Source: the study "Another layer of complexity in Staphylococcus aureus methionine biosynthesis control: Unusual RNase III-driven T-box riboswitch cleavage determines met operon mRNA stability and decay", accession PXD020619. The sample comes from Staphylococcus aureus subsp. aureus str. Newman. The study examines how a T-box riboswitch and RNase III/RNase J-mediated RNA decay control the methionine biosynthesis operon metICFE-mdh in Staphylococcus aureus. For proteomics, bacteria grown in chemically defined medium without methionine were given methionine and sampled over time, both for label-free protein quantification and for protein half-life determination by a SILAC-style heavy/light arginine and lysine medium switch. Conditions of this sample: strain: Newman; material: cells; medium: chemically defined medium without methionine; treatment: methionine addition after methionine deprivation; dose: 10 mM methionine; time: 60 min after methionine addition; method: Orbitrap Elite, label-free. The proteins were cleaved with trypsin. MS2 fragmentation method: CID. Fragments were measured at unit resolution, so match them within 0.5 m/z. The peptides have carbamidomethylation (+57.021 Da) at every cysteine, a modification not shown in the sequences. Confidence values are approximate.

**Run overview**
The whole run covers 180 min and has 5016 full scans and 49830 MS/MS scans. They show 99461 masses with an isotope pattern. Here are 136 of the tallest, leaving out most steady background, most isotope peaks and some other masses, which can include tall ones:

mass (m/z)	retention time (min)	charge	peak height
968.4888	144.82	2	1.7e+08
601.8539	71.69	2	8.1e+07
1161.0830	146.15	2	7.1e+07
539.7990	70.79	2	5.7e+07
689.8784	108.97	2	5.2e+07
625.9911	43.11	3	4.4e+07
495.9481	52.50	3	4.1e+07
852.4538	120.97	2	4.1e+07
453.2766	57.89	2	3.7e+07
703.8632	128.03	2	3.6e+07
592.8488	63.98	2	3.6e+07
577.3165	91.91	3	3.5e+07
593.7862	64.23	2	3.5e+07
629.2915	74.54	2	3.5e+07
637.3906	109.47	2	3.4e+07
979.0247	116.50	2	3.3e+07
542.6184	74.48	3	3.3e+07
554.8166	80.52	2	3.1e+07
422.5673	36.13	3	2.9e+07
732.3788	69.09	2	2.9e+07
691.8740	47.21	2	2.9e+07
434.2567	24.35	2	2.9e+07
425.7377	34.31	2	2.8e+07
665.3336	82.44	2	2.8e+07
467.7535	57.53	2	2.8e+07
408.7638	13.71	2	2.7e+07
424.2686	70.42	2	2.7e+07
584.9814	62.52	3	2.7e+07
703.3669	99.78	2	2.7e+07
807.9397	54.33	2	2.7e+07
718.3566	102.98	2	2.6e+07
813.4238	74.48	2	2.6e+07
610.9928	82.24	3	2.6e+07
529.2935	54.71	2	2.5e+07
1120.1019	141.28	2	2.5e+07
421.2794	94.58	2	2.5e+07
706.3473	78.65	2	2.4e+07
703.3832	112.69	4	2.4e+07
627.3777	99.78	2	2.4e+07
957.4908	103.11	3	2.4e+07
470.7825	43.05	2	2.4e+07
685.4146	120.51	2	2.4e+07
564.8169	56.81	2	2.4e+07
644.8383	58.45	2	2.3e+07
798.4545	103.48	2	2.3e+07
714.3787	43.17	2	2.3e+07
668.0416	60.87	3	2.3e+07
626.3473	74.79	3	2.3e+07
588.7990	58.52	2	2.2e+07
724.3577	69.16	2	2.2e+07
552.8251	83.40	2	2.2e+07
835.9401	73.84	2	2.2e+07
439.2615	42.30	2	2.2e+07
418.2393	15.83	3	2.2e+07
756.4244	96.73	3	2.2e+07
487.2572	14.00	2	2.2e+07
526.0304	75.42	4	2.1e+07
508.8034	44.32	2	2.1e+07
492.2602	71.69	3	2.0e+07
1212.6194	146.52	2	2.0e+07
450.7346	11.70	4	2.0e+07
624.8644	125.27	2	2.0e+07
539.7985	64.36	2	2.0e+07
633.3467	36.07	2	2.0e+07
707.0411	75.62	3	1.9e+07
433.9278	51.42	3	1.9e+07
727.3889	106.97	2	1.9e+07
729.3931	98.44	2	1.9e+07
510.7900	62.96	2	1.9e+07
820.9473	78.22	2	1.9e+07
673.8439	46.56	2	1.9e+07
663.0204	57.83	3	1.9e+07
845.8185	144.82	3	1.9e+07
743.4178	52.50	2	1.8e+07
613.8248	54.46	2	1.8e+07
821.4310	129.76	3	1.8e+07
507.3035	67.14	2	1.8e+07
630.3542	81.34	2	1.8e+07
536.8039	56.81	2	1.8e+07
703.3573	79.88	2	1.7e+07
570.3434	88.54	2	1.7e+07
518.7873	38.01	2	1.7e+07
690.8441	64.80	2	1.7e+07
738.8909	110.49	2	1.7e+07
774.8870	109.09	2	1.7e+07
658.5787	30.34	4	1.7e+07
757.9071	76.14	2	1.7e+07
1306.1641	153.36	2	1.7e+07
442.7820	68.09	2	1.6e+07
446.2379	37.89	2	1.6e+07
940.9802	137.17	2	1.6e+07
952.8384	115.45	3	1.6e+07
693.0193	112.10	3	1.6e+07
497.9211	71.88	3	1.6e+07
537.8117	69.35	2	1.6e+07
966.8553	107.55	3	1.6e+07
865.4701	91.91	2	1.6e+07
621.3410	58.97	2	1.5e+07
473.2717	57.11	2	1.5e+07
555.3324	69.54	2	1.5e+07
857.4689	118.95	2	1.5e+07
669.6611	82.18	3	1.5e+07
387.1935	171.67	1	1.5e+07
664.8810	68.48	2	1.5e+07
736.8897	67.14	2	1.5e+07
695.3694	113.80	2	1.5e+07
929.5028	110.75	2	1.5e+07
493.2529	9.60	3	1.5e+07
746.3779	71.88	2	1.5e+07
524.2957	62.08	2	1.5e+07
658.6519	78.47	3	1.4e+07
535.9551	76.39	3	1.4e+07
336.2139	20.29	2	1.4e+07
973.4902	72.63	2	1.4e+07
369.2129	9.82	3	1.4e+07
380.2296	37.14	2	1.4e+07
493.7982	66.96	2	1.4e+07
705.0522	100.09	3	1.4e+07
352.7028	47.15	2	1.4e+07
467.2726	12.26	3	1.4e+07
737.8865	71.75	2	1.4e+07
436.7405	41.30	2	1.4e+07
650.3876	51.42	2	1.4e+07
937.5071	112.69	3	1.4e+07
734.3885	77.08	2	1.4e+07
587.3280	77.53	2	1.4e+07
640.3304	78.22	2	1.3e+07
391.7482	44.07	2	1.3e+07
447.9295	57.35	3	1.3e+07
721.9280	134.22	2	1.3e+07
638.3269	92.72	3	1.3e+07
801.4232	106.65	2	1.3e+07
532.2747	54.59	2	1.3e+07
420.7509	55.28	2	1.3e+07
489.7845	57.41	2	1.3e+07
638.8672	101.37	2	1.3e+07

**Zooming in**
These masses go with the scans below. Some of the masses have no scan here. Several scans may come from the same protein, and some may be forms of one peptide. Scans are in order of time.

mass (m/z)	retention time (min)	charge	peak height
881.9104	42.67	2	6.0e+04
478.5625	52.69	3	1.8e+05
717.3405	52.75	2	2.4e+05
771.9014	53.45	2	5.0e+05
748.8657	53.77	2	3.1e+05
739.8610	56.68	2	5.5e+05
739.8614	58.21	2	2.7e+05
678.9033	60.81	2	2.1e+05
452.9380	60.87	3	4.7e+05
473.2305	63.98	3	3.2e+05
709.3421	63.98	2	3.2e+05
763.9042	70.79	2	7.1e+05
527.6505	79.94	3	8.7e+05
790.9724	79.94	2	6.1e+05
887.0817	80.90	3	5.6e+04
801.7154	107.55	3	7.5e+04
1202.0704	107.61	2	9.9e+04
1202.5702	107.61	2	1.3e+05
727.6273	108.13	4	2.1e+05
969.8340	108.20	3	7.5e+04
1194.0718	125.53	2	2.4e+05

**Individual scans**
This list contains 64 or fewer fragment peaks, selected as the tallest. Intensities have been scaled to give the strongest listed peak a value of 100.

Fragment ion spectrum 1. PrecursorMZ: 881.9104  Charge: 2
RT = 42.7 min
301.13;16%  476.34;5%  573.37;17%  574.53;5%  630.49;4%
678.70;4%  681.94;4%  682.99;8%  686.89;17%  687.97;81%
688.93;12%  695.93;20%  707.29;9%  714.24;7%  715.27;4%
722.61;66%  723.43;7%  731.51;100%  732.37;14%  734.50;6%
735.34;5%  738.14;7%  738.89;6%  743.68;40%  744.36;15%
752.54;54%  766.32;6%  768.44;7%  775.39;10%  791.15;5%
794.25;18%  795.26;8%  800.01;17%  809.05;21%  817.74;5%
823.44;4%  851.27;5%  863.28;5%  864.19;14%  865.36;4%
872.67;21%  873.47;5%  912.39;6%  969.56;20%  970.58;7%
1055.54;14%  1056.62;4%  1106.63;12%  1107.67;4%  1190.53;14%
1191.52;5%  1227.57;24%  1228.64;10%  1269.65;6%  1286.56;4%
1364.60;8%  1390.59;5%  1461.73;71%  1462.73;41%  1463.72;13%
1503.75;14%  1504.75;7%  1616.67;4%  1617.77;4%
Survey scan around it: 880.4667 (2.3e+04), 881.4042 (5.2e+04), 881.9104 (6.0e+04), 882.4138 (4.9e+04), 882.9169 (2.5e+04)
Leading candidate: FEGCYHGHSDSLLIK (90%)
From: Glutamate-1-semialdehyde 2,1-aminomutase 1 (hemL1, A6QHK1)
Identified fragments: 573.37: y5, 574.53: y5 M+1, 695.93: b12(2+), 744.36: y13(2+), 752.54: b13(2+), 766.32: a6, 775.39: y7, 794.25: b6, 795.26: b6 M+1, 823.44: a7, 851.27: b7, 912.39: y8, 969.56: y9, 970.58: y9 M+1, 1106.63: y10, 1107.67: y10 M+1, 1190.53: b10, 1191.52: b10 M+1, 1269.65: y11, 1390.59: b12, 1503.75: b13, 1504.75: b13 M+1, 1616.67: b14, 1617.77: b14 M+1

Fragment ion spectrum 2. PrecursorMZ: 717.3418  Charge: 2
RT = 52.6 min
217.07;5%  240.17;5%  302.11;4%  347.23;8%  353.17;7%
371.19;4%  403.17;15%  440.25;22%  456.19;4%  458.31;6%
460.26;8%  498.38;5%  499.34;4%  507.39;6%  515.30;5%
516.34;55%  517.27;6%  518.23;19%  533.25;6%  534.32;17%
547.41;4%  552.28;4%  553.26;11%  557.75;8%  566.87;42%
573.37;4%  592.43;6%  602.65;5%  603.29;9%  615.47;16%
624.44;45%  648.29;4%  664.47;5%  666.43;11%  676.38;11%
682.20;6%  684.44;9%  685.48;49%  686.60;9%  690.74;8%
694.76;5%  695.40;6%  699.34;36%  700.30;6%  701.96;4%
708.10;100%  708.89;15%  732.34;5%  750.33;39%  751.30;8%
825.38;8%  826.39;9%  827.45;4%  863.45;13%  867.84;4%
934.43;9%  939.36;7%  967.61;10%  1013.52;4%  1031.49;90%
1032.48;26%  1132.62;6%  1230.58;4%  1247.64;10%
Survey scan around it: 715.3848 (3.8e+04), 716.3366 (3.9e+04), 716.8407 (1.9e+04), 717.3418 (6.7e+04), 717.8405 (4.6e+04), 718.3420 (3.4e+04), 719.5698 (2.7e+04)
Leading candidate: SVDTPAIFM[Oxidation]DHGK (99%)
From: Glutamate-1-semialdehyde 2,1-aminomutase 1 (hemL1, A6QHK1)
Identified fragments: 302.11: b3, 403.17: b4, 456.19: y4, 516.34: y9(2+), 553.26: b6-H2O, 566.87: y10(2+), 603.29: y5, 615.47: y11-H2O(2+), 624.44: y11(2+), 666.43: b7-H2O, 684.44: b7, 708.10: p-H2O(2+), 732.34: y6-H2O, 750.33: y6, 751.30: y6 M+1, 863.45: y7, 934.43: y8, 1013.52: y9-H2O, 1031.49: y9, 1032.48: y9 M+1, 1132.62: y10, 1247.64: y11

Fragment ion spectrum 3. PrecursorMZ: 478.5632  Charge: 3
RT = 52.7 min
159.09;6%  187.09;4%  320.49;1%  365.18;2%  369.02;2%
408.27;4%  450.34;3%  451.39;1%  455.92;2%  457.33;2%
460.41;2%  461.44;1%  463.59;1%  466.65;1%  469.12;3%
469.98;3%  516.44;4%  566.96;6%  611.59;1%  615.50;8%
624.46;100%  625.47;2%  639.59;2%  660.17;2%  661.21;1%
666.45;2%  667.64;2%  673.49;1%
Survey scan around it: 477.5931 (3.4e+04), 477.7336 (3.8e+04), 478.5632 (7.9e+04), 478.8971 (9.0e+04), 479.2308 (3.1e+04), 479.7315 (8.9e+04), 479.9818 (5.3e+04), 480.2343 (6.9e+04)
The same neutral mass as scan 2, in a different charge state and at about the same time. The peaks in common include scan 2's y9(2+), y10(2+) and y11(2+).
Leading candidate: SVDTPAIFM[Oxidation]DHGK (99%)
From: Glutamate-1-semialdehyde 2,1-aminomutase 1 (hemL1, A6QHK1)
Identified fragments: 159.09: a2, 516.44: y9(2+), 566.96: y10(2+), 624.46: y11(2+)

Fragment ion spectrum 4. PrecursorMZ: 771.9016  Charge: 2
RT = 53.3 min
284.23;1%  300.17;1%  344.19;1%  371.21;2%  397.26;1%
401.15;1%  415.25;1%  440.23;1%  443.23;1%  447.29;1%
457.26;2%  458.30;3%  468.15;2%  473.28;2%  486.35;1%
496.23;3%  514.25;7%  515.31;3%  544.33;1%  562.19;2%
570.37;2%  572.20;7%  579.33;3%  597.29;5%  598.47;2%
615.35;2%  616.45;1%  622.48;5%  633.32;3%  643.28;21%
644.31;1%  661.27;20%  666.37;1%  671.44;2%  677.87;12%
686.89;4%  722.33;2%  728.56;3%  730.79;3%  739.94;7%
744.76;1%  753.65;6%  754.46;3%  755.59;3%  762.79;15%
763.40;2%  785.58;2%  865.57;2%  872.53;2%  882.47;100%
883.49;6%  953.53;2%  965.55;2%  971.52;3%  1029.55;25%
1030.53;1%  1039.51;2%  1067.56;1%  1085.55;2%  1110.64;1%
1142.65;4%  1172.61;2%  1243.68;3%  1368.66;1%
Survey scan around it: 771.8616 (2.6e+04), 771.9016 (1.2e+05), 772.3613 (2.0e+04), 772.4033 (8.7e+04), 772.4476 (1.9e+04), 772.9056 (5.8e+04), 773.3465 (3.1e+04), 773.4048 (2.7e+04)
Leading candidate: VAETLM[Oxidation]PGGVNSPVR (99%)
From: Glutamate-1-semialdehyde 2,1-aminomutase 1 (hemL1, A6QHK1)
Identified fragments: 458.30: y4, 496.23: b5-H2O, 514.25: b5, 622.48: y12(2+), 633.32: a6, 643.28: b6-H2O, 644.31: b6-H2O M+1, 661.27: b6, 671.44: y6, 677.87: y13-H2O(2+), 686.89: y13(2+), 728.56: y7, 762.79: p-H2O(2+), 785.58: y8, 882.47: y9, 883.49: y9 M+1, 971.52: b10, 1029.55: y10, 1030.53: y10 M+1, 1085.55: b11, 1142.65: y11, 1172.61: b12, 1243.68: y12

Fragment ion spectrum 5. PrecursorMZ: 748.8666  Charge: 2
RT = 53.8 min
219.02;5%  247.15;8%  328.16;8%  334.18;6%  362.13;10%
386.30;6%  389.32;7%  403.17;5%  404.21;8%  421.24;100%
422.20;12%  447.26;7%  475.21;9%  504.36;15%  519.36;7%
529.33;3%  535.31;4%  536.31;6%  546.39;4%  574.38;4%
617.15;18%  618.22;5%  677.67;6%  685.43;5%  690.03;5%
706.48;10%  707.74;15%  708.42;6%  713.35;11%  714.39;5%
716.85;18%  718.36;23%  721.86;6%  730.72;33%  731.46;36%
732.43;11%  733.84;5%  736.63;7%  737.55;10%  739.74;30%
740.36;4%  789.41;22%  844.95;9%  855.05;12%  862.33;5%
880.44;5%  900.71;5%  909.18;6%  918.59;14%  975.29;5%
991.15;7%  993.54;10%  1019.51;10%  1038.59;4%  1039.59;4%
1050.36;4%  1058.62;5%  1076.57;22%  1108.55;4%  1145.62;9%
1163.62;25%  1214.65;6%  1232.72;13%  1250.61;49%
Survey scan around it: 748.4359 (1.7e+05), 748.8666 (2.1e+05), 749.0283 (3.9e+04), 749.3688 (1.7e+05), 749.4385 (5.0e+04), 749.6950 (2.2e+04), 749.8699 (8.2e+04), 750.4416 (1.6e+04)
Leading candidate: M[Oxidation]VSSGTEATLDTLR (99%)
From: Glutamate-1-semialdehyde 2,1-aminomutase 1 (hemL1, A6QHK1)
Identified fragments: 219.02: a2, 247.15: b2, 334.18: b3, 389.32: y3, 403.17: b4-H2O, 421.24: b4, 422.20: b4 M+1, 504.36: y4, 617.15: y5 or y12-H2O(2+), 708.42: b7, 718.36: y6, 739.74: p-H2O(2+), 789.41: y7, 862.33: b9-H2O, 880.44: b9, 918.59: y8, 993.54: b10, 1019.51: y9, 1058.62: y10-H2O, 1076.57: y10, 1108.55: b11, 1145.62: y11-H2O, 1163.62: y11, 1232.72: y12-H2O, 1250.61: y12

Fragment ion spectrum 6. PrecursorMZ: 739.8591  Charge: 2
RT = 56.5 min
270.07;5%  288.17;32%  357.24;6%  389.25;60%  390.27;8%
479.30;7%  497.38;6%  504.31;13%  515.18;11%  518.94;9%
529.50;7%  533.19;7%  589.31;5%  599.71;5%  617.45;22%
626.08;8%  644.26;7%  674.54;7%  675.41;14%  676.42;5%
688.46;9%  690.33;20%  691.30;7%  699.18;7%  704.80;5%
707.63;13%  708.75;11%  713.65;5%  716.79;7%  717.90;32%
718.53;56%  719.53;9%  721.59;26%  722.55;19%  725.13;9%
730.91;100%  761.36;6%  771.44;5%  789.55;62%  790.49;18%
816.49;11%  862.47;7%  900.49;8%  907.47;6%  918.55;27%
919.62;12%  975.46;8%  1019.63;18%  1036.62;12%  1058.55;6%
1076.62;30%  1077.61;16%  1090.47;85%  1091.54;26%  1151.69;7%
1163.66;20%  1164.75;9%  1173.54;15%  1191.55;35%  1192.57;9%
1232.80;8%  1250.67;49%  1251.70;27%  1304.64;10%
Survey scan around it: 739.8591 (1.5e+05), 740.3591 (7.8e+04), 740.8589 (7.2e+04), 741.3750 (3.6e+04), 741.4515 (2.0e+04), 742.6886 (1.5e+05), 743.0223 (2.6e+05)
Leading candidate: no confident match

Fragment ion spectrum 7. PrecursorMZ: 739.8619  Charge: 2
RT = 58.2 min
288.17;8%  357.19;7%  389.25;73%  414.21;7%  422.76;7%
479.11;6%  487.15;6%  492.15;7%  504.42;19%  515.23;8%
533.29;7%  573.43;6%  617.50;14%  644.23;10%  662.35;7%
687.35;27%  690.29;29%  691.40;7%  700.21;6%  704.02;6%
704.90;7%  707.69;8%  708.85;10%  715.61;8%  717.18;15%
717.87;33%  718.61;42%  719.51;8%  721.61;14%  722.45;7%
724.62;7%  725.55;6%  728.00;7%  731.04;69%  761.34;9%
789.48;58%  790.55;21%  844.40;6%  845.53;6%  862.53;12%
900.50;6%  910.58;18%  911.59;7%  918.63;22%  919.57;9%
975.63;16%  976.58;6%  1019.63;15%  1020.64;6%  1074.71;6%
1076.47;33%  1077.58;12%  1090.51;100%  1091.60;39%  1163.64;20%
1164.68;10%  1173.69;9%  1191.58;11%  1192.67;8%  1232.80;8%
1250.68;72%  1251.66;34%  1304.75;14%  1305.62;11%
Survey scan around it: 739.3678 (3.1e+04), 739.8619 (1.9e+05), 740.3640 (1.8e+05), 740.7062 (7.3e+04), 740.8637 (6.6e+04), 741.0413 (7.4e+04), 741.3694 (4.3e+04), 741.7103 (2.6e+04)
Compared with scan 5, this peptide measures about 18.01 Da lighter. Shared peaks include that scan's y3, y4, y6, y7, y8, y9, y10 and y11. Shifted by that mass: scan 5's b7 to 690.29, b9 to 862.53, b10 to 975.63, b11 to 1090.51, y12 to 1232.80.
Leading candidate: M[Oxidation]VS[Dehydrated]SGTEATLDTLR (65%); alternatively M[Oxidation]VSS[Dehydrated]GTEATLDTLR (10%)
Localization is not certain.
From: Glutamate-1-semialdehyde 2,1-aminomutase 1 (hemL1, A6QHK1), if the peptide is right
Identified fragments, assuming the first: 288.17: y2 or a3, 389.25: y3, 504.42: y4, 533.29: a6, 573.43: y11-H2O(2+), 617.50: y5, 662.35: a7, 690.29: b7, 691.40: b7 M+1, 718.61: y6, 719.51: y6 M+1, 731.04: p-H2O(2+), 761.34: b8, 789.48: y7, 790.55: y7 M+1, 844.40: b9-H2O, 862.53: b9, 900.50: y8-H2O, 918.63: y8, 919.57: y8 M+1, 975.63: b10, 976.58: b10 M+1, 1019.63: y9, 1020.64: y9 M+1, 1076.47: y10, 1077.58: y10 M+1, 1090.51: b11, 1091.60: b11 M+1, 1163.64: y11, 1164.68: y11 M+1, 1173.69: b12-H2O, 1191.58: b12, 1192.67: b12 M+1, 1232.80: y12, 1304.75: b13, 1305.62: b13 M+1

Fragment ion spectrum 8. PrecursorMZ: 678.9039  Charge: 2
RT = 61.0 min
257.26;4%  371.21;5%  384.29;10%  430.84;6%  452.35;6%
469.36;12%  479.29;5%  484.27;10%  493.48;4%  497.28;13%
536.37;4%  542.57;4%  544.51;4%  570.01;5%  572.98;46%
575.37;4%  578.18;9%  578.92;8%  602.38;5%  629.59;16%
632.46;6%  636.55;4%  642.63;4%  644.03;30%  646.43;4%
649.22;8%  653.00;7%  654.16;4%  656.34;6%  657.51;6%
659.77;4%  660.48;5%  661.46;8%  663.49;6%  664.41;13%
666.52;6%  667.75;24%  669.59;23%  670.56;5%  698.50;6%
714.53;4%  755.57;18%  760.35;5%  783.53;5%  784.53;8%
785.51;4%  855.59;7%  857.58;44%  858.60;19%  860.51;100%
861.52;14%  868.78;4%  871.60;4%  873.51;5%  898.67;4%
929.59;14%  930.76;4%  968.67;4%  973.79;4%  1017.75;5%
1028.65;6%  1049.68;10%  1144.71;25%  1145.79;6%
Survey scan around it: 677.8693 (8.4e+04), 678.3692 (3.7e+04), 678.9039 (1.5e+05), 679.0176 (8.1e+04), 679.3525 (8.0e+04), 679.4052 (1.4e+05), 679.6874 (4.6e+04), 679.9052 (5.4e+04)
Leading candidate: VIGGGLPVGAFGGKK (99%)
From: Glutamate-1-semialdehyde 2,1-aminomutase 1 (hemL1, A6QHK1)
Identified fragments: 257.26: y2-H2O, 371.21: y4-H2O, 384.29: b5, 430.84: y9(2+), 469.36: a6, 479.29: b6-H2O, 497.28: b6, 536.37: y5, 572.98: y13(2+), 629.59: y14(2+), 646.43: y7-H2O, 664.41: y7, 860.51: y9, 861.52: y9 M+1, 968.67: b11, 1144.71: y13, 1145.79: y13 M+1

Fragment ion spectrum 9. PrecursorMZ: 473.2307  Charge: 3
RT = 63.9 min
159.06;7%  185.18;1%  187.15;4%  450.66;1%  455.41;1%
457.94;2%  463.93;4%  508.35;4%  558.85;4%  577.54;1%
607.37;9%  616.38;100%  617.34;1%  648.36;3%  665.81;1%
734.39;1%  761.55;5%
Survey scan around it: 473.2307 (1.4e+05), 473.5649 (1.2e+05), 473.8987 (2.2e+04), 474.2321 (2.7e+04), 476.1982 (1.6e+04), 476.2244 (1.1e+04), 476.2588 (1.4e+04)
Relative to scan 3, the neutral mass is about 16.00 Da lighter. Shifted by that mass, divided by the ion's charge: scan 3's y9(2+) to 508.35, y10(2+) to 558.85, y11(2+) to 616.38.
Leading candidate: SVDTPAIFMDHGK (99%)
From: Glutamate-1-semialdehyde 2,1-aminomutase 1 (hemL1, A6QHK1)
Identified fragments: 159.06: a2, 508.35: y9(2+), 558.85: y10(2+), 607.37: y11-H2O(2+), 616.38: y11(2+), 734.39: y6

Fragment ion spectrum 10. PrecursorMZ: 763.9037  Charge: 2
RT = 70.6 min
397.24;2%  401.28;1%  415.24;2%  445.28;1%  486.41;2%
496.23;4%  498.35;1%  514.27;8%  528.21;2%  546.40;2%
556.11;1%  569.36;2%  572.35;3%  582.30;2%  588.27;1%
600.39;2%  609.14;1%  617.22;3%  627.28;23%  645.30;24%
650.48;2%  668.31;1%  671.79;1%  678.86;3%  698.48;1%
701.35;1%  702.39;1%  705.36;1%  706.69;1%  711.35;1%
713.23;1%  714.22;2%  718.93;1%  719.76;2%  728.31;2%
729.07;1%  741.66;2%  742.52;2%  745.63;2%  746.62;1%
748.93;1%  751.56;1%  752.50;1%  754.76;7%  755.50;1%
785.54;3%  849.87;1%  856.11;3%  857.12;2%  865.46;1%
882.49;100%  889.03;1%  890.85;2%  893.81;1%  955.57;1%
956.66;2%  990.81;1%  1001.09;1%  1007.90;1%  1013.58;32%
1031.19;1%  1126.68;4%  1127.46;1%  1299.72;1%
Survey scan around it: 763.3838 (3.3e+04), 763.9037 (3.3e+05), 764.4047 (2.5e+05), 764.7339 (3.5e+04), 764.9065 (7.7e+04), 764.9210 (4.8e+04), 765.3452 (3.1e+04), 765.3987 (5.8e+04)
Relative to scan 4, this peptide measures about 16.00 Da lighter. Recurring here: scan 4's b5, y7, y8 and y9. Moved by the same mass, divided by the ion's charge: scan 4's b6 to 645.30, y10 to 1013.58, y11 to 1126.68, y13(2+) to 678.86.
Leading candidate: VAETLMPGGVNSPVR (99%)
From: Glutamate-1-semialdehyde 2,1-aminomutase 1 (hemL1, A6QHK1)
Identified fragments: 486.41: a5, 496.23: b5-H2O, 514.27: b5, 572.35: y5, 617.22: a6, 627.28: b6-H2O, 645.30: b6, 678.86: y13(2+), 728.31: y7, 754.76: p-H2O(2+), 785.54: y8, 882.49: y9, 1013.58: y10, 1126.68: y11

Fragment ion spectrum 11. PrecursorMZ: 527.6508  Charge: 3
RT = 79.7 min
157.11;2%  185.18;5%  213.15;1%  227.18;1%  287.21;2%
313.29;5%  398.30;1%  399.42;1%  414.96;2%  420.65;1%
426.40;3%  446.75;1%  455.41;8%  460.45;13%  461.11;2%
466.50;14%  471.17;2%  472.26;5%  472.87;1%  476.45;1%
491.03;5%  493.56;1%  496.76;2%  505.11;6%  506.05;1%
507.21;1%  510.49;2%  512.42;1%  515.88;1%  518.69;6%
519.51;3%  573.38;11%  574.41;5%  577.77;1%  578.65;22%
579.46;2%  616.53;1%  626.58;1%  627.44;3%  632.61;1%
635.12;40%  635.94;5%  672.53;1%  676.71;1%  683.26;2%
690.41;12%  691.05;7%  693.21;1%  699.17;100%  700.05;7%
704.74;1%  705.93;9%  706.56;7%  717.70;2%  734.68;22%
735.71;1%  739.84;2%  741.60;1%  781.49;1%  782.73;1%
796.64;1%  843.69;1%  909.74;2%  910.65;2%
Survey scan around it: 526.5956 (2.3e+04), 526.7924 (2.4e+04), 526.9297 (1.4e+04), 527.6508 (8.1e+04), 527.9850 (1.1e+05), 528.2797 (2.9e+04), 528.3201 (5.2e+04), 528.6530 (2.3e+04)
Leading candidate: LAQLVIDRVPSIEK (99%)
From: Glutamate-1-semialdehyde 2,1-aminomutase 1 (hemL1, A6QHK1)
Identified fragments: 185.18: b2, 287.21: y5(2+), 313.29: b3, 426.40: b4, 455.41: b8(2+), 460.45: y12-H2O(3+), 466.50: y12(3+), 472.26: y8(2+), 505.11: b9(2+), 573.38: y5, 574.41: y5 M+1, 578.65: y10(2+), 635.12: y11(2+), 699.17: y12(2+), 734.68: y13(2+)

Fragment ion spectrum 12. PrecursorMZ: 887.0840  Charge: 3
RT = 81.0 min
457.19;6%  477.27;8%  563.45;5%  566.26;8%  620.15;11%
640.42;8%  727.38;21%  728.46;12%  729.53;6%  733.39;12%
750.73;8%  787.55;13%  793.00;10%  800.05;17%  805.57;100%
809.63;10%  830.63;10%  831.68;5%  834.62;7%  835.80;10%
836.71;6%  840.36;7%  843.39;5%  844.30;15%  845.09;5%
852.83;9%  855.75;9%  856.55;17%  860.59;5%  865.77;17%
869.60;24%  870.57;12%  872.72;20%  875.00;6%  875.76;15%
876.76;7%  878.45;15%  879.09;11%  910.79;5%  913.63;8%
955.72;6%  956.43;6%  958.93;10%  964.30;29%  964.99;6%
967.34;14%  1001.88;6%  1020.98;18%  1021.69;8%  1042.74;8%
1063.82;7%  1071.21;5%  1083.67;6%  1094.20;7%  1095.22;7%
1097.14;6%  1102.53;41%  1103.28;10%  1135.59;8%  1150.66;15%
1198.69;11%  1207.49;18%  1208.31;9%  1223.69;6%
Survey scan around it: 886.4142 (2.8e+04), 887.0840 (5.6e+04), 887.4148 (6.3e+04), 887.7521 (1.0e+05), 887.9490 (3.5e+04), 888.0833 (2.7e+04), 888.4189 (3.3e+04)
Leading candidate: DMPIYITNKPTDNNSDISYSTNR (99%)
From: Virulence-related phage protein (NWMN_2615, A0A0H3KRX1)
Identified fragments: 457.19: b4, 477.27: y4, 620.15: b5, 640.42: y5, 727.38: y6, 728.46: y6 M+1, 733.39: b6, 809.63: b14(2+), 834.62: b7, 840.36: y7, 852.83: b15(2+), 856.55: y15(2+), 913.63: y16(2+), 964.30: y17(2+), 967.34: b17(2+), 1020.98: y18(2+), 1135.59: b20(2+), 1207.49: y21(2+)

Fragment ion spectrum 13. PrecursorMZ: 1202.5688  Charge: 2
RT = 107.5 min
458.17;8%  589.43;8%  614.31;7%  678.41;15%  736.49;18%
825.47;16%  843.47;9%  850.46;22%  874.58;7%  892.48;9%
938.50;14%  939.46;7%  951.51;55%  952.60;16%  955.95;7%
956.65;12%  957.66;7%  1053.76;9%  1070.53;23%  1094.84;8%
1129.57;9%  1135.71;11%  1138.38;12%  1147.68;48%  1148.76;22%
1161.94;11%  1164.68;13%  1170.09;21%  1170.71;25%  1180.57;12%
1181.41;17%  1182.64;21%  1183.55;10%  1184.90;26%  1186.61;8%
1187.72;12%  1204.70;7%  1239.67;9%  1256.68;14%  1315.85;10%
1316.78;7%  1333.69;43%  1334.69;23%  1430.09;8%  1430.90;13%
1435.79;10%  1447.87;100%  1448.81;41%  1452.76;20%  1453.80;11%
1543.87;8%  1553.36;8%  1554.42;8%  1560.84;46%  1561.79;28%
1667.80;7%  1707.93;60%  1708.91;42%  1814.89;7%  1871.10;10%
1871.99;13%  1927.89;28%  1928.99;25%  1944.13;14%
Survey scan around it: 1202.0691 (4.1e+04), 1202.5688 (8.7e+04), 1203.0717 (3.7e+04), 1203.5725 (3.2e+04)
Leading candidate: AGSM[Oxidation]IGYFLNEGPVTNFEQANK picked at isotope +1 (99%)
From: Glutamate-1-semialdehyde 2,1-aminomutase 1 (hemL1, A6QHK1)
Identified fragments: 458.17: b5-H2O, 589.43: y5, 678.41: b7-H2O, 736.49: y6, 825.47: b8-H2O, 843.47: b8, 850.46: y7, 938.50: b9-H2O, 951.51: y8, 952.60: y8 M+1, 956.65: b9, 957.66: b9 M+1, 1070.53: b10, 1094.84: y19(2+), 1138.38: y20(2+), 1147.68: y10, 1148.76: y10 M+1, 1182.64: b11-NH3, 1183.55: b11-NH3 M+1, 1186.61: y11-H2O, 1187.72: y11-NH3, 1204.70: y11, 1239.67: b12-NH3, 1256.68: b12, 1333.69: y12, 1334.69: y12 M+1, 1435.79: b14-NH3, 1447.87: y13, 1448.81: y13 M+1, 1452.76: b14, 1453.80: b14 M+1, 1543.87: y14-NH3, 1560.84: y14, 1561.79: y14 M+1, 1667.80: b16, 1707.93: y15, 1708.91: y15 M+1, 1814.89: b17, 1871.10: y16, 1871.99: y16 M+1, 1927.89: y17, 1928.99: y17 M+1

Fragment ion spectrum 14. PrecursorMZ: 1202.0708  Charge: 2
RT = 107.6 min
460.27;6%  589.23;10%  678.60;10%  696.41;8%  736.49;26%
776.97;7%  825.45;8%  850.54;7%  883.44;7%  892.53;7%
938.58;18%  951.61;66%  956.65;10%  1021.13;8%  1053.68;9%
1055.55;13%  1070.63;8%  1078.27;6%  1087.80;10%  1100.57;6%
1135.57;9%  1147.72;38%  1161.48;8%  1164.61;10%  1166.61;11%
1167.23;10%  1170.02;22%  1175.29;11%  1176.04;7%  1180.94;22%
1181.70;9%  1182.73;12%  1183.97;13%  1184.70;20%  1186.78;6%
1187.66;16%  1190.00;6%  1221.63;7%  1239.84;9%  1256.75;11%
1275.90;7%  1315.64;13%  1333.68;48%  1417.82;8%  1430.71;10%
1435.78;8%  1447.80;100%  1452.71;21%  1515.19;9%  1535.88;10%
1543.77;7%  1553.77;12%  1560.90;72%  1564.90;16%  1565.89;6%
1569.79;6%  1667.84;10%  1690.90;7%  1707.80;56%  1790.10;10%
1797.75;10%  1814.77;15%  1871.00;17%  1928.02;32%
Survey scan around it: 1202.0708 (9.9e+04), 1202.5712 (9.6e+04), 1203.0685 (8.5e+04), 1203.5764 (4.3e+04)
Leading candidate: AGSM[Oxidation]IGYFLNEGPVTNFEQANK (99%)
From: Glutamate-1-semialdehyde 2,1-aminomutase 1 (hemL1, A6QHK1)
Identified fragments: 460.27: y4, 589.23: y5, 696.41: b7, 736.49: y6, 825.45: b8-H2O, 850.54: y7, 938.58: b9-H2O, 951.61: y8, 956.65: b9, 1021.13: y18(2+), 1053.68: b10-NH3, 1070.63: b10, 1147.72: y10, 1166.61: y21(2+), 1182.73: b11-NH3, 1186.78: y11-H2O, 1187.66: y11-NH3, 1256.75: b12, 1315.64: y12-H2O, 1333.68: y12, 1430.71: y13-NH3, 1435.78: b14-NH3, 1447.80: y13, 1452.71: b14, 1535.88: b15-H2O, 1543.77: y14-NH3, 1553.77: b15, 1560.90: y14, 1667.84: b16, 1690.90: y15-NH3, 1707.80: y15, 1814.77: b17, 1871.00: y16, 1928.02: y17

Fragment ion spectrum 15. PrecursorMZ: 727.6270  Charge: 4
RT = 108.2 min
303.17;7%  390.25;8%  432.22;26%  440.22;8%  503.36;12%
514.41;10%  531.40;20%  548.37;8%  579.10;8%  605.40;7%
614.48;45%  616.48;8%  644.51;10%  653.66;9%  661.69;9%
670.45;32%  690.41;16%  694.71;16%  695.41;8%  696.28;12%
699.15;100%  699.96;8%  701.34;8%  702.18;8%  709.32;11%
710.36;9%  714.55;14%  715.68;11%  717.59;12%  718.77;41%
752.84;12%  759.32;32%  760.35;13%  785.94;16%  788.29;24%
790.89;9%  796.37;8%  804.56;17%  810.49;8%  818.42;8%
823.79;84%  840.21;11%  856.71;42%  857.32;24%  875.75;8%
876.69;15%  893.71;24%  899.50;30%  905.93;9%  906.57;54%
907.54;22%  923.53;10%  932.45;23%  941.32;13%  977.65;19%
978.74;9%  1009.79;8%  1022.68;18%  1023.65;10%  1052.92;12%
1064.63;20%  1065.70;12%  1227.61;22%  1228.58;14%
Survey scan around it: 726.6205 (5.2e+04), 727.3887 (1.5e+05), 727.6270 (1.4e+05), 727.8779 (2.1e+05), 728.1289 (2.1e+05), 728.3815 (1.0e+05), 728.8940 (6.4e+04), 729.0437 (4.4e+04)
Leading candidate: DPQVISHLHEAIDKGTSFGASTLLENK (99%)
From: Glutamate-1-semialdehyde 2,1-aminomutase 1 (hemL1, A6QHK1)
Identified fragments: 390.25: y3, 440.22: b4, 503.36: y4, 514.41: b9(2+), 605.40: b11-H2O(2+), 614.48: b11(2+), 616.48: y5, 717.59: y6, 759.32: b7-H2O, 760.35: b7-H2O M+1, 785.94: y22(3+), 804.56: y7, 823.79: y23(3+), 856.71: y24(3+), 875.75: y8, 876.69: y17(2+), 932.45: y9, 941.32: y18(2+), 1009.79: y19(2+), 1052.92: b20(2+), 1227.61: b11, 1228.58: b11 M+1

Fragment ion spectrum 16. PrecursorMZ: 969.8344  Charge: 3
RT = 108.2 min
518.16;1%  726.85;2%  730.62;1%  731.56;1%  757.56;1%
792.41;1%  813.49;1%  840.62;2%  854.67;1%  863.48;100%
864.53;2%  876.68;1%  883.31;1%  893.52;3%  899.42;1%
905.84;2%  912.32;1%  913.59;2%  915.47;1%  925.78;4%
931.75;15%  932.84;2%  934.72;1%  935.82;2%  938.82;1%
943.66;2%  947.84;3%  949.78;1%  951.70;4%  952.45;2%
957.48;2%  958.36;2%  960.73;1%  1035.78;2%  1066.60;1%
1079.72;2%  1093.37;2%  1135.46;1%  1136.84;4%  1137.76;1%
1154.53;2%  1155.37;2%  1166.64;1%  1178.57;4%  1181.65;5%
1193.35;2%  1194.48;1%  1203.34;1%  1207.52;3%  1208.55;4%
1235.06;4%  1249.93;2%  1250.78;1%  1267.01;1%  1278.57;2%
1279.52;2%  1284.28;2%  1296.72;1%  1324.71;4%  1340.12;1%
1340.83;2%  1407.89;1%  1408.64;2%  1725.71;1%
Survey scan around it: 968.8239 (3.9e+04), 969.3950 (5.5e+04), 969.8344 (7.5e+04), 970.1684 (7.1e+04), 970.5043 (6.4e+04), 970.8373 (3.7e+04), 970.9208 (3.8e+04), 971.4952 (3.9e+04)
Leading candidate: DPQVISHLHEAIDKGTSFGASTLLENK (90%)
From: Glutamate-1-semialdehyde 2,1-aminomutase 1 (hemL1, A6QHK1)
Identified fragments: 905.84: b17-H2O(2+), 931.75: y26(3+), 1178.57: y22(2+), 1235.06: y23(2+), 1324.71: y13

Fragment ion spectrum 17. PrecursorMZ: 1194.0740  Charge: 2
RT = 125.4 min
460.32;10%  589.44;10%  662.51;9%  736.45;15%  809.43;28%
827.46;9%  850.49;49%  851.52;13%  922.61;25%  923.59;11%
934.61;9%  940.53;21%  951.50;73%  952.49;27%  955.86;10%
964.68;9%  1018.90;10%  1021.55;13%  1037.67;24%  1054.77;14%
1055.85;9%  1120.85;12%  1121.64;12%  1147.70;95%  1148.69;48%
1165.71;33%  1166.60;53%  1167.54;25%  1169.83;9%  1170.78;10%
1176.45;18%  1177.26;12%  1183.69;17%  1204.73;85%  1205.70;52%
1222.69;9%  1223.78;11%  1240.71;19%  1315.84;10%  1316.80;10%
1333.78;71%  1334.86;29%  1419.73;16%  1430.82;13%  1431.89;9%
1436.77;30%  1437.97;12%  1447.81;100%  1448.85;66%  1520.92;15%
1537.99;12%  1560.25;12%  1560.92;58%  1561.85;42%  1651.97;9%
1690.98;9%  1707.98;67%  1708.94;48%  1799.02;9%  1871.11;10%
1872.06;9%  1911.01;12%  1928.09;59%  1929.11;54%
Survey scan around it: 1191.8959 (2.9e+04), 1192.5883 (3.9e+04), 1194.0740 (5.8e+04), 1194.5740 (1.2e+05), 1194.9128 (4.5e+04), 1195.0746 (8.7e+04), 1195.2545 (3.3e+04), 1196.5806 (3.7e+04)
Against scan 14, the neutral mass is about 15.99 Da lighter. The peaks in common include scan 14's y8, y10, y12, y13, y14, y15, y16 and y17. Shifted by that mass: that scan's b9 to 940.53, b10 to 1054.77, b12 to 1240.71, b14 to 1436.77, b15 to 1537.99.
Leading candidate: AGSMIGYFLNEGPVTNFEQANK (99%)
From: Glutamate-1-semialdehyde 2,1-aminomutase 1 (hemL1, A6QHK1)
Identified fragments: 460.32: b5 or y4, 589.44: y5, 662.51: b7-H2O, 736.45: y6, 809.43: b8-H2O, 827.46: b8, 850.49: y7, 851.52: y7 M+1, 922.61: b9-H2O, 923.59: b9-H2O M+1, 934.61: y8-NH3, 940.53: b9, 951.50: y8, 952.49: y8 M+1, 964.68: y17(2+), 1037.67: b10-NH3, 1054.77: b10, 1055.85: b10 M+1, 1147.70: y10, 1148.69: y10 M+1, 1165.71: b11-H2O, 1166.60: b11-NH3, 1167.54: b11-NH3 M+1, 1183.69: b11, 1204.73: y11, 1205.70: y11 M+1, 1222.69: b12-H2O, 1240.71: b12, 1315.84: y12-H2O, 1316.80: y12-NH3, 1333.78: y12, 1334.86: y12 M+1, 1419.73: b14-NH3, 1430.82: y13-NH3, 1431.89: y13-NH3 M+1, 1436.77: b14, 1447.81: y13, 1448.85: y13 M+1, 1520.92: b15-NH3, 1537.99: b15, 1560.92: y14, 1561.85: y14 M+1, 1651.97: b16, 1690.98: y15-NH3, 1707.98: y15, 1708.94: y15 M+1, 1799.02: b17, 1871.11: y16, 1872.06: y16 M+1, 1911.01: b18-NH3 or y17-NH3, 1928.09: y17, 1929.11: y17 M+1

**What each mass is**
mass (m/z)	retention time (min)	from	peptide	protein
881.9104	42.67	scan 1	FEGCYHGHSDSLLIK	hemL1
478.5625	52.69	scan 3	SVDTPAIFM[Oxidation]DHGK	hemL1
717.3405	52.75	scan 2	SVDTPAIFM[Oxidation]DHGK	hemL1
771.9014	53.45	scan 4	VAETLM[Oxidation]PGGVNSPVR	hemL1
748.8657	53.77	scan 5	M[Oxidation]VSSGTEATLDTLR	hemL1
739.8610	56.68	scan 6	no label	-
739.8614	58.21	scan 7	M[Oxidation]VS[Dehydrated]SGTEATLDTLR (uncertain)	hemL1, if the peptide is right
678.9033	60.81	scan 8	VIGGGLPVGAFGGKK	hemL1
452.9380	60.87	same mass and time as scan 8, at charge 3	VIGGGLPVGAFGGKK	hemL1
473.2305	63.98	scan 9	SVDTPAIFMDHGK	hemL1
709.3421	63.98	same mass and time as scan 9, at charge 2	SVDTPAIFMDHGK	hemL1
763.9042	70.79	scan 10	VAETLMPGGVNSPVR	hemL1
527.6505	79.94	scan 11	LAQLVIDRVPSIEK	hemL1
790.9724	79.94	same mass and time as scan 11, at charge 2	LAQLVIDRVPSIEK	hemL1
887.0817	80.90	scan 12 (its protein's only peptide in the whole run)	DMPIYITNKPTDNNSDISYSTNR	Virulence-related phage protein (A0A0H3KRX1) (rests on one peptide)
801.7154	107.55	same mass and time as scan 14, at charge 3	AGSM[Oxidation]IGYFLNEGPVTNFEQANK	hemL1
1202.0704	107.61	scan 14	AGSM[Oxidation]IGYFLNEGPVTNFEQANK	hemL1
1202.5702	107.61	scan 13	AGSM[Oxidation]IGYFLNEGPVTNFEQANK picked at isotope +1	hemL1
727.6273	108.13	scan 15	DPQVISHLHEAIDKGTSFGASTLLENK	hemL1
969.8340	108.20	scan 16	DPQVISHLHEAIDKGTSFGASTLLENK	hemL1
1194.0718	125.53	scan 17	AGSMIGYFLNEGPVTNFEQANK	hemL1

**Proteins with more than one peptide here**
- Scans 1, 2, 3, 4, 5, 8, 9, 10, 11, 13, 14, 15, 16 and 17: 8 peptides of Glutamate-1-semialdehyde 2,1-aminomutase 1 (hemL1, A6QHK1). These scans cover residues 12-26, 30-42, 70-110, 113-126, 140-154, 268-282 and 352-373 of its 428 residues. Scan 7 may belong here too.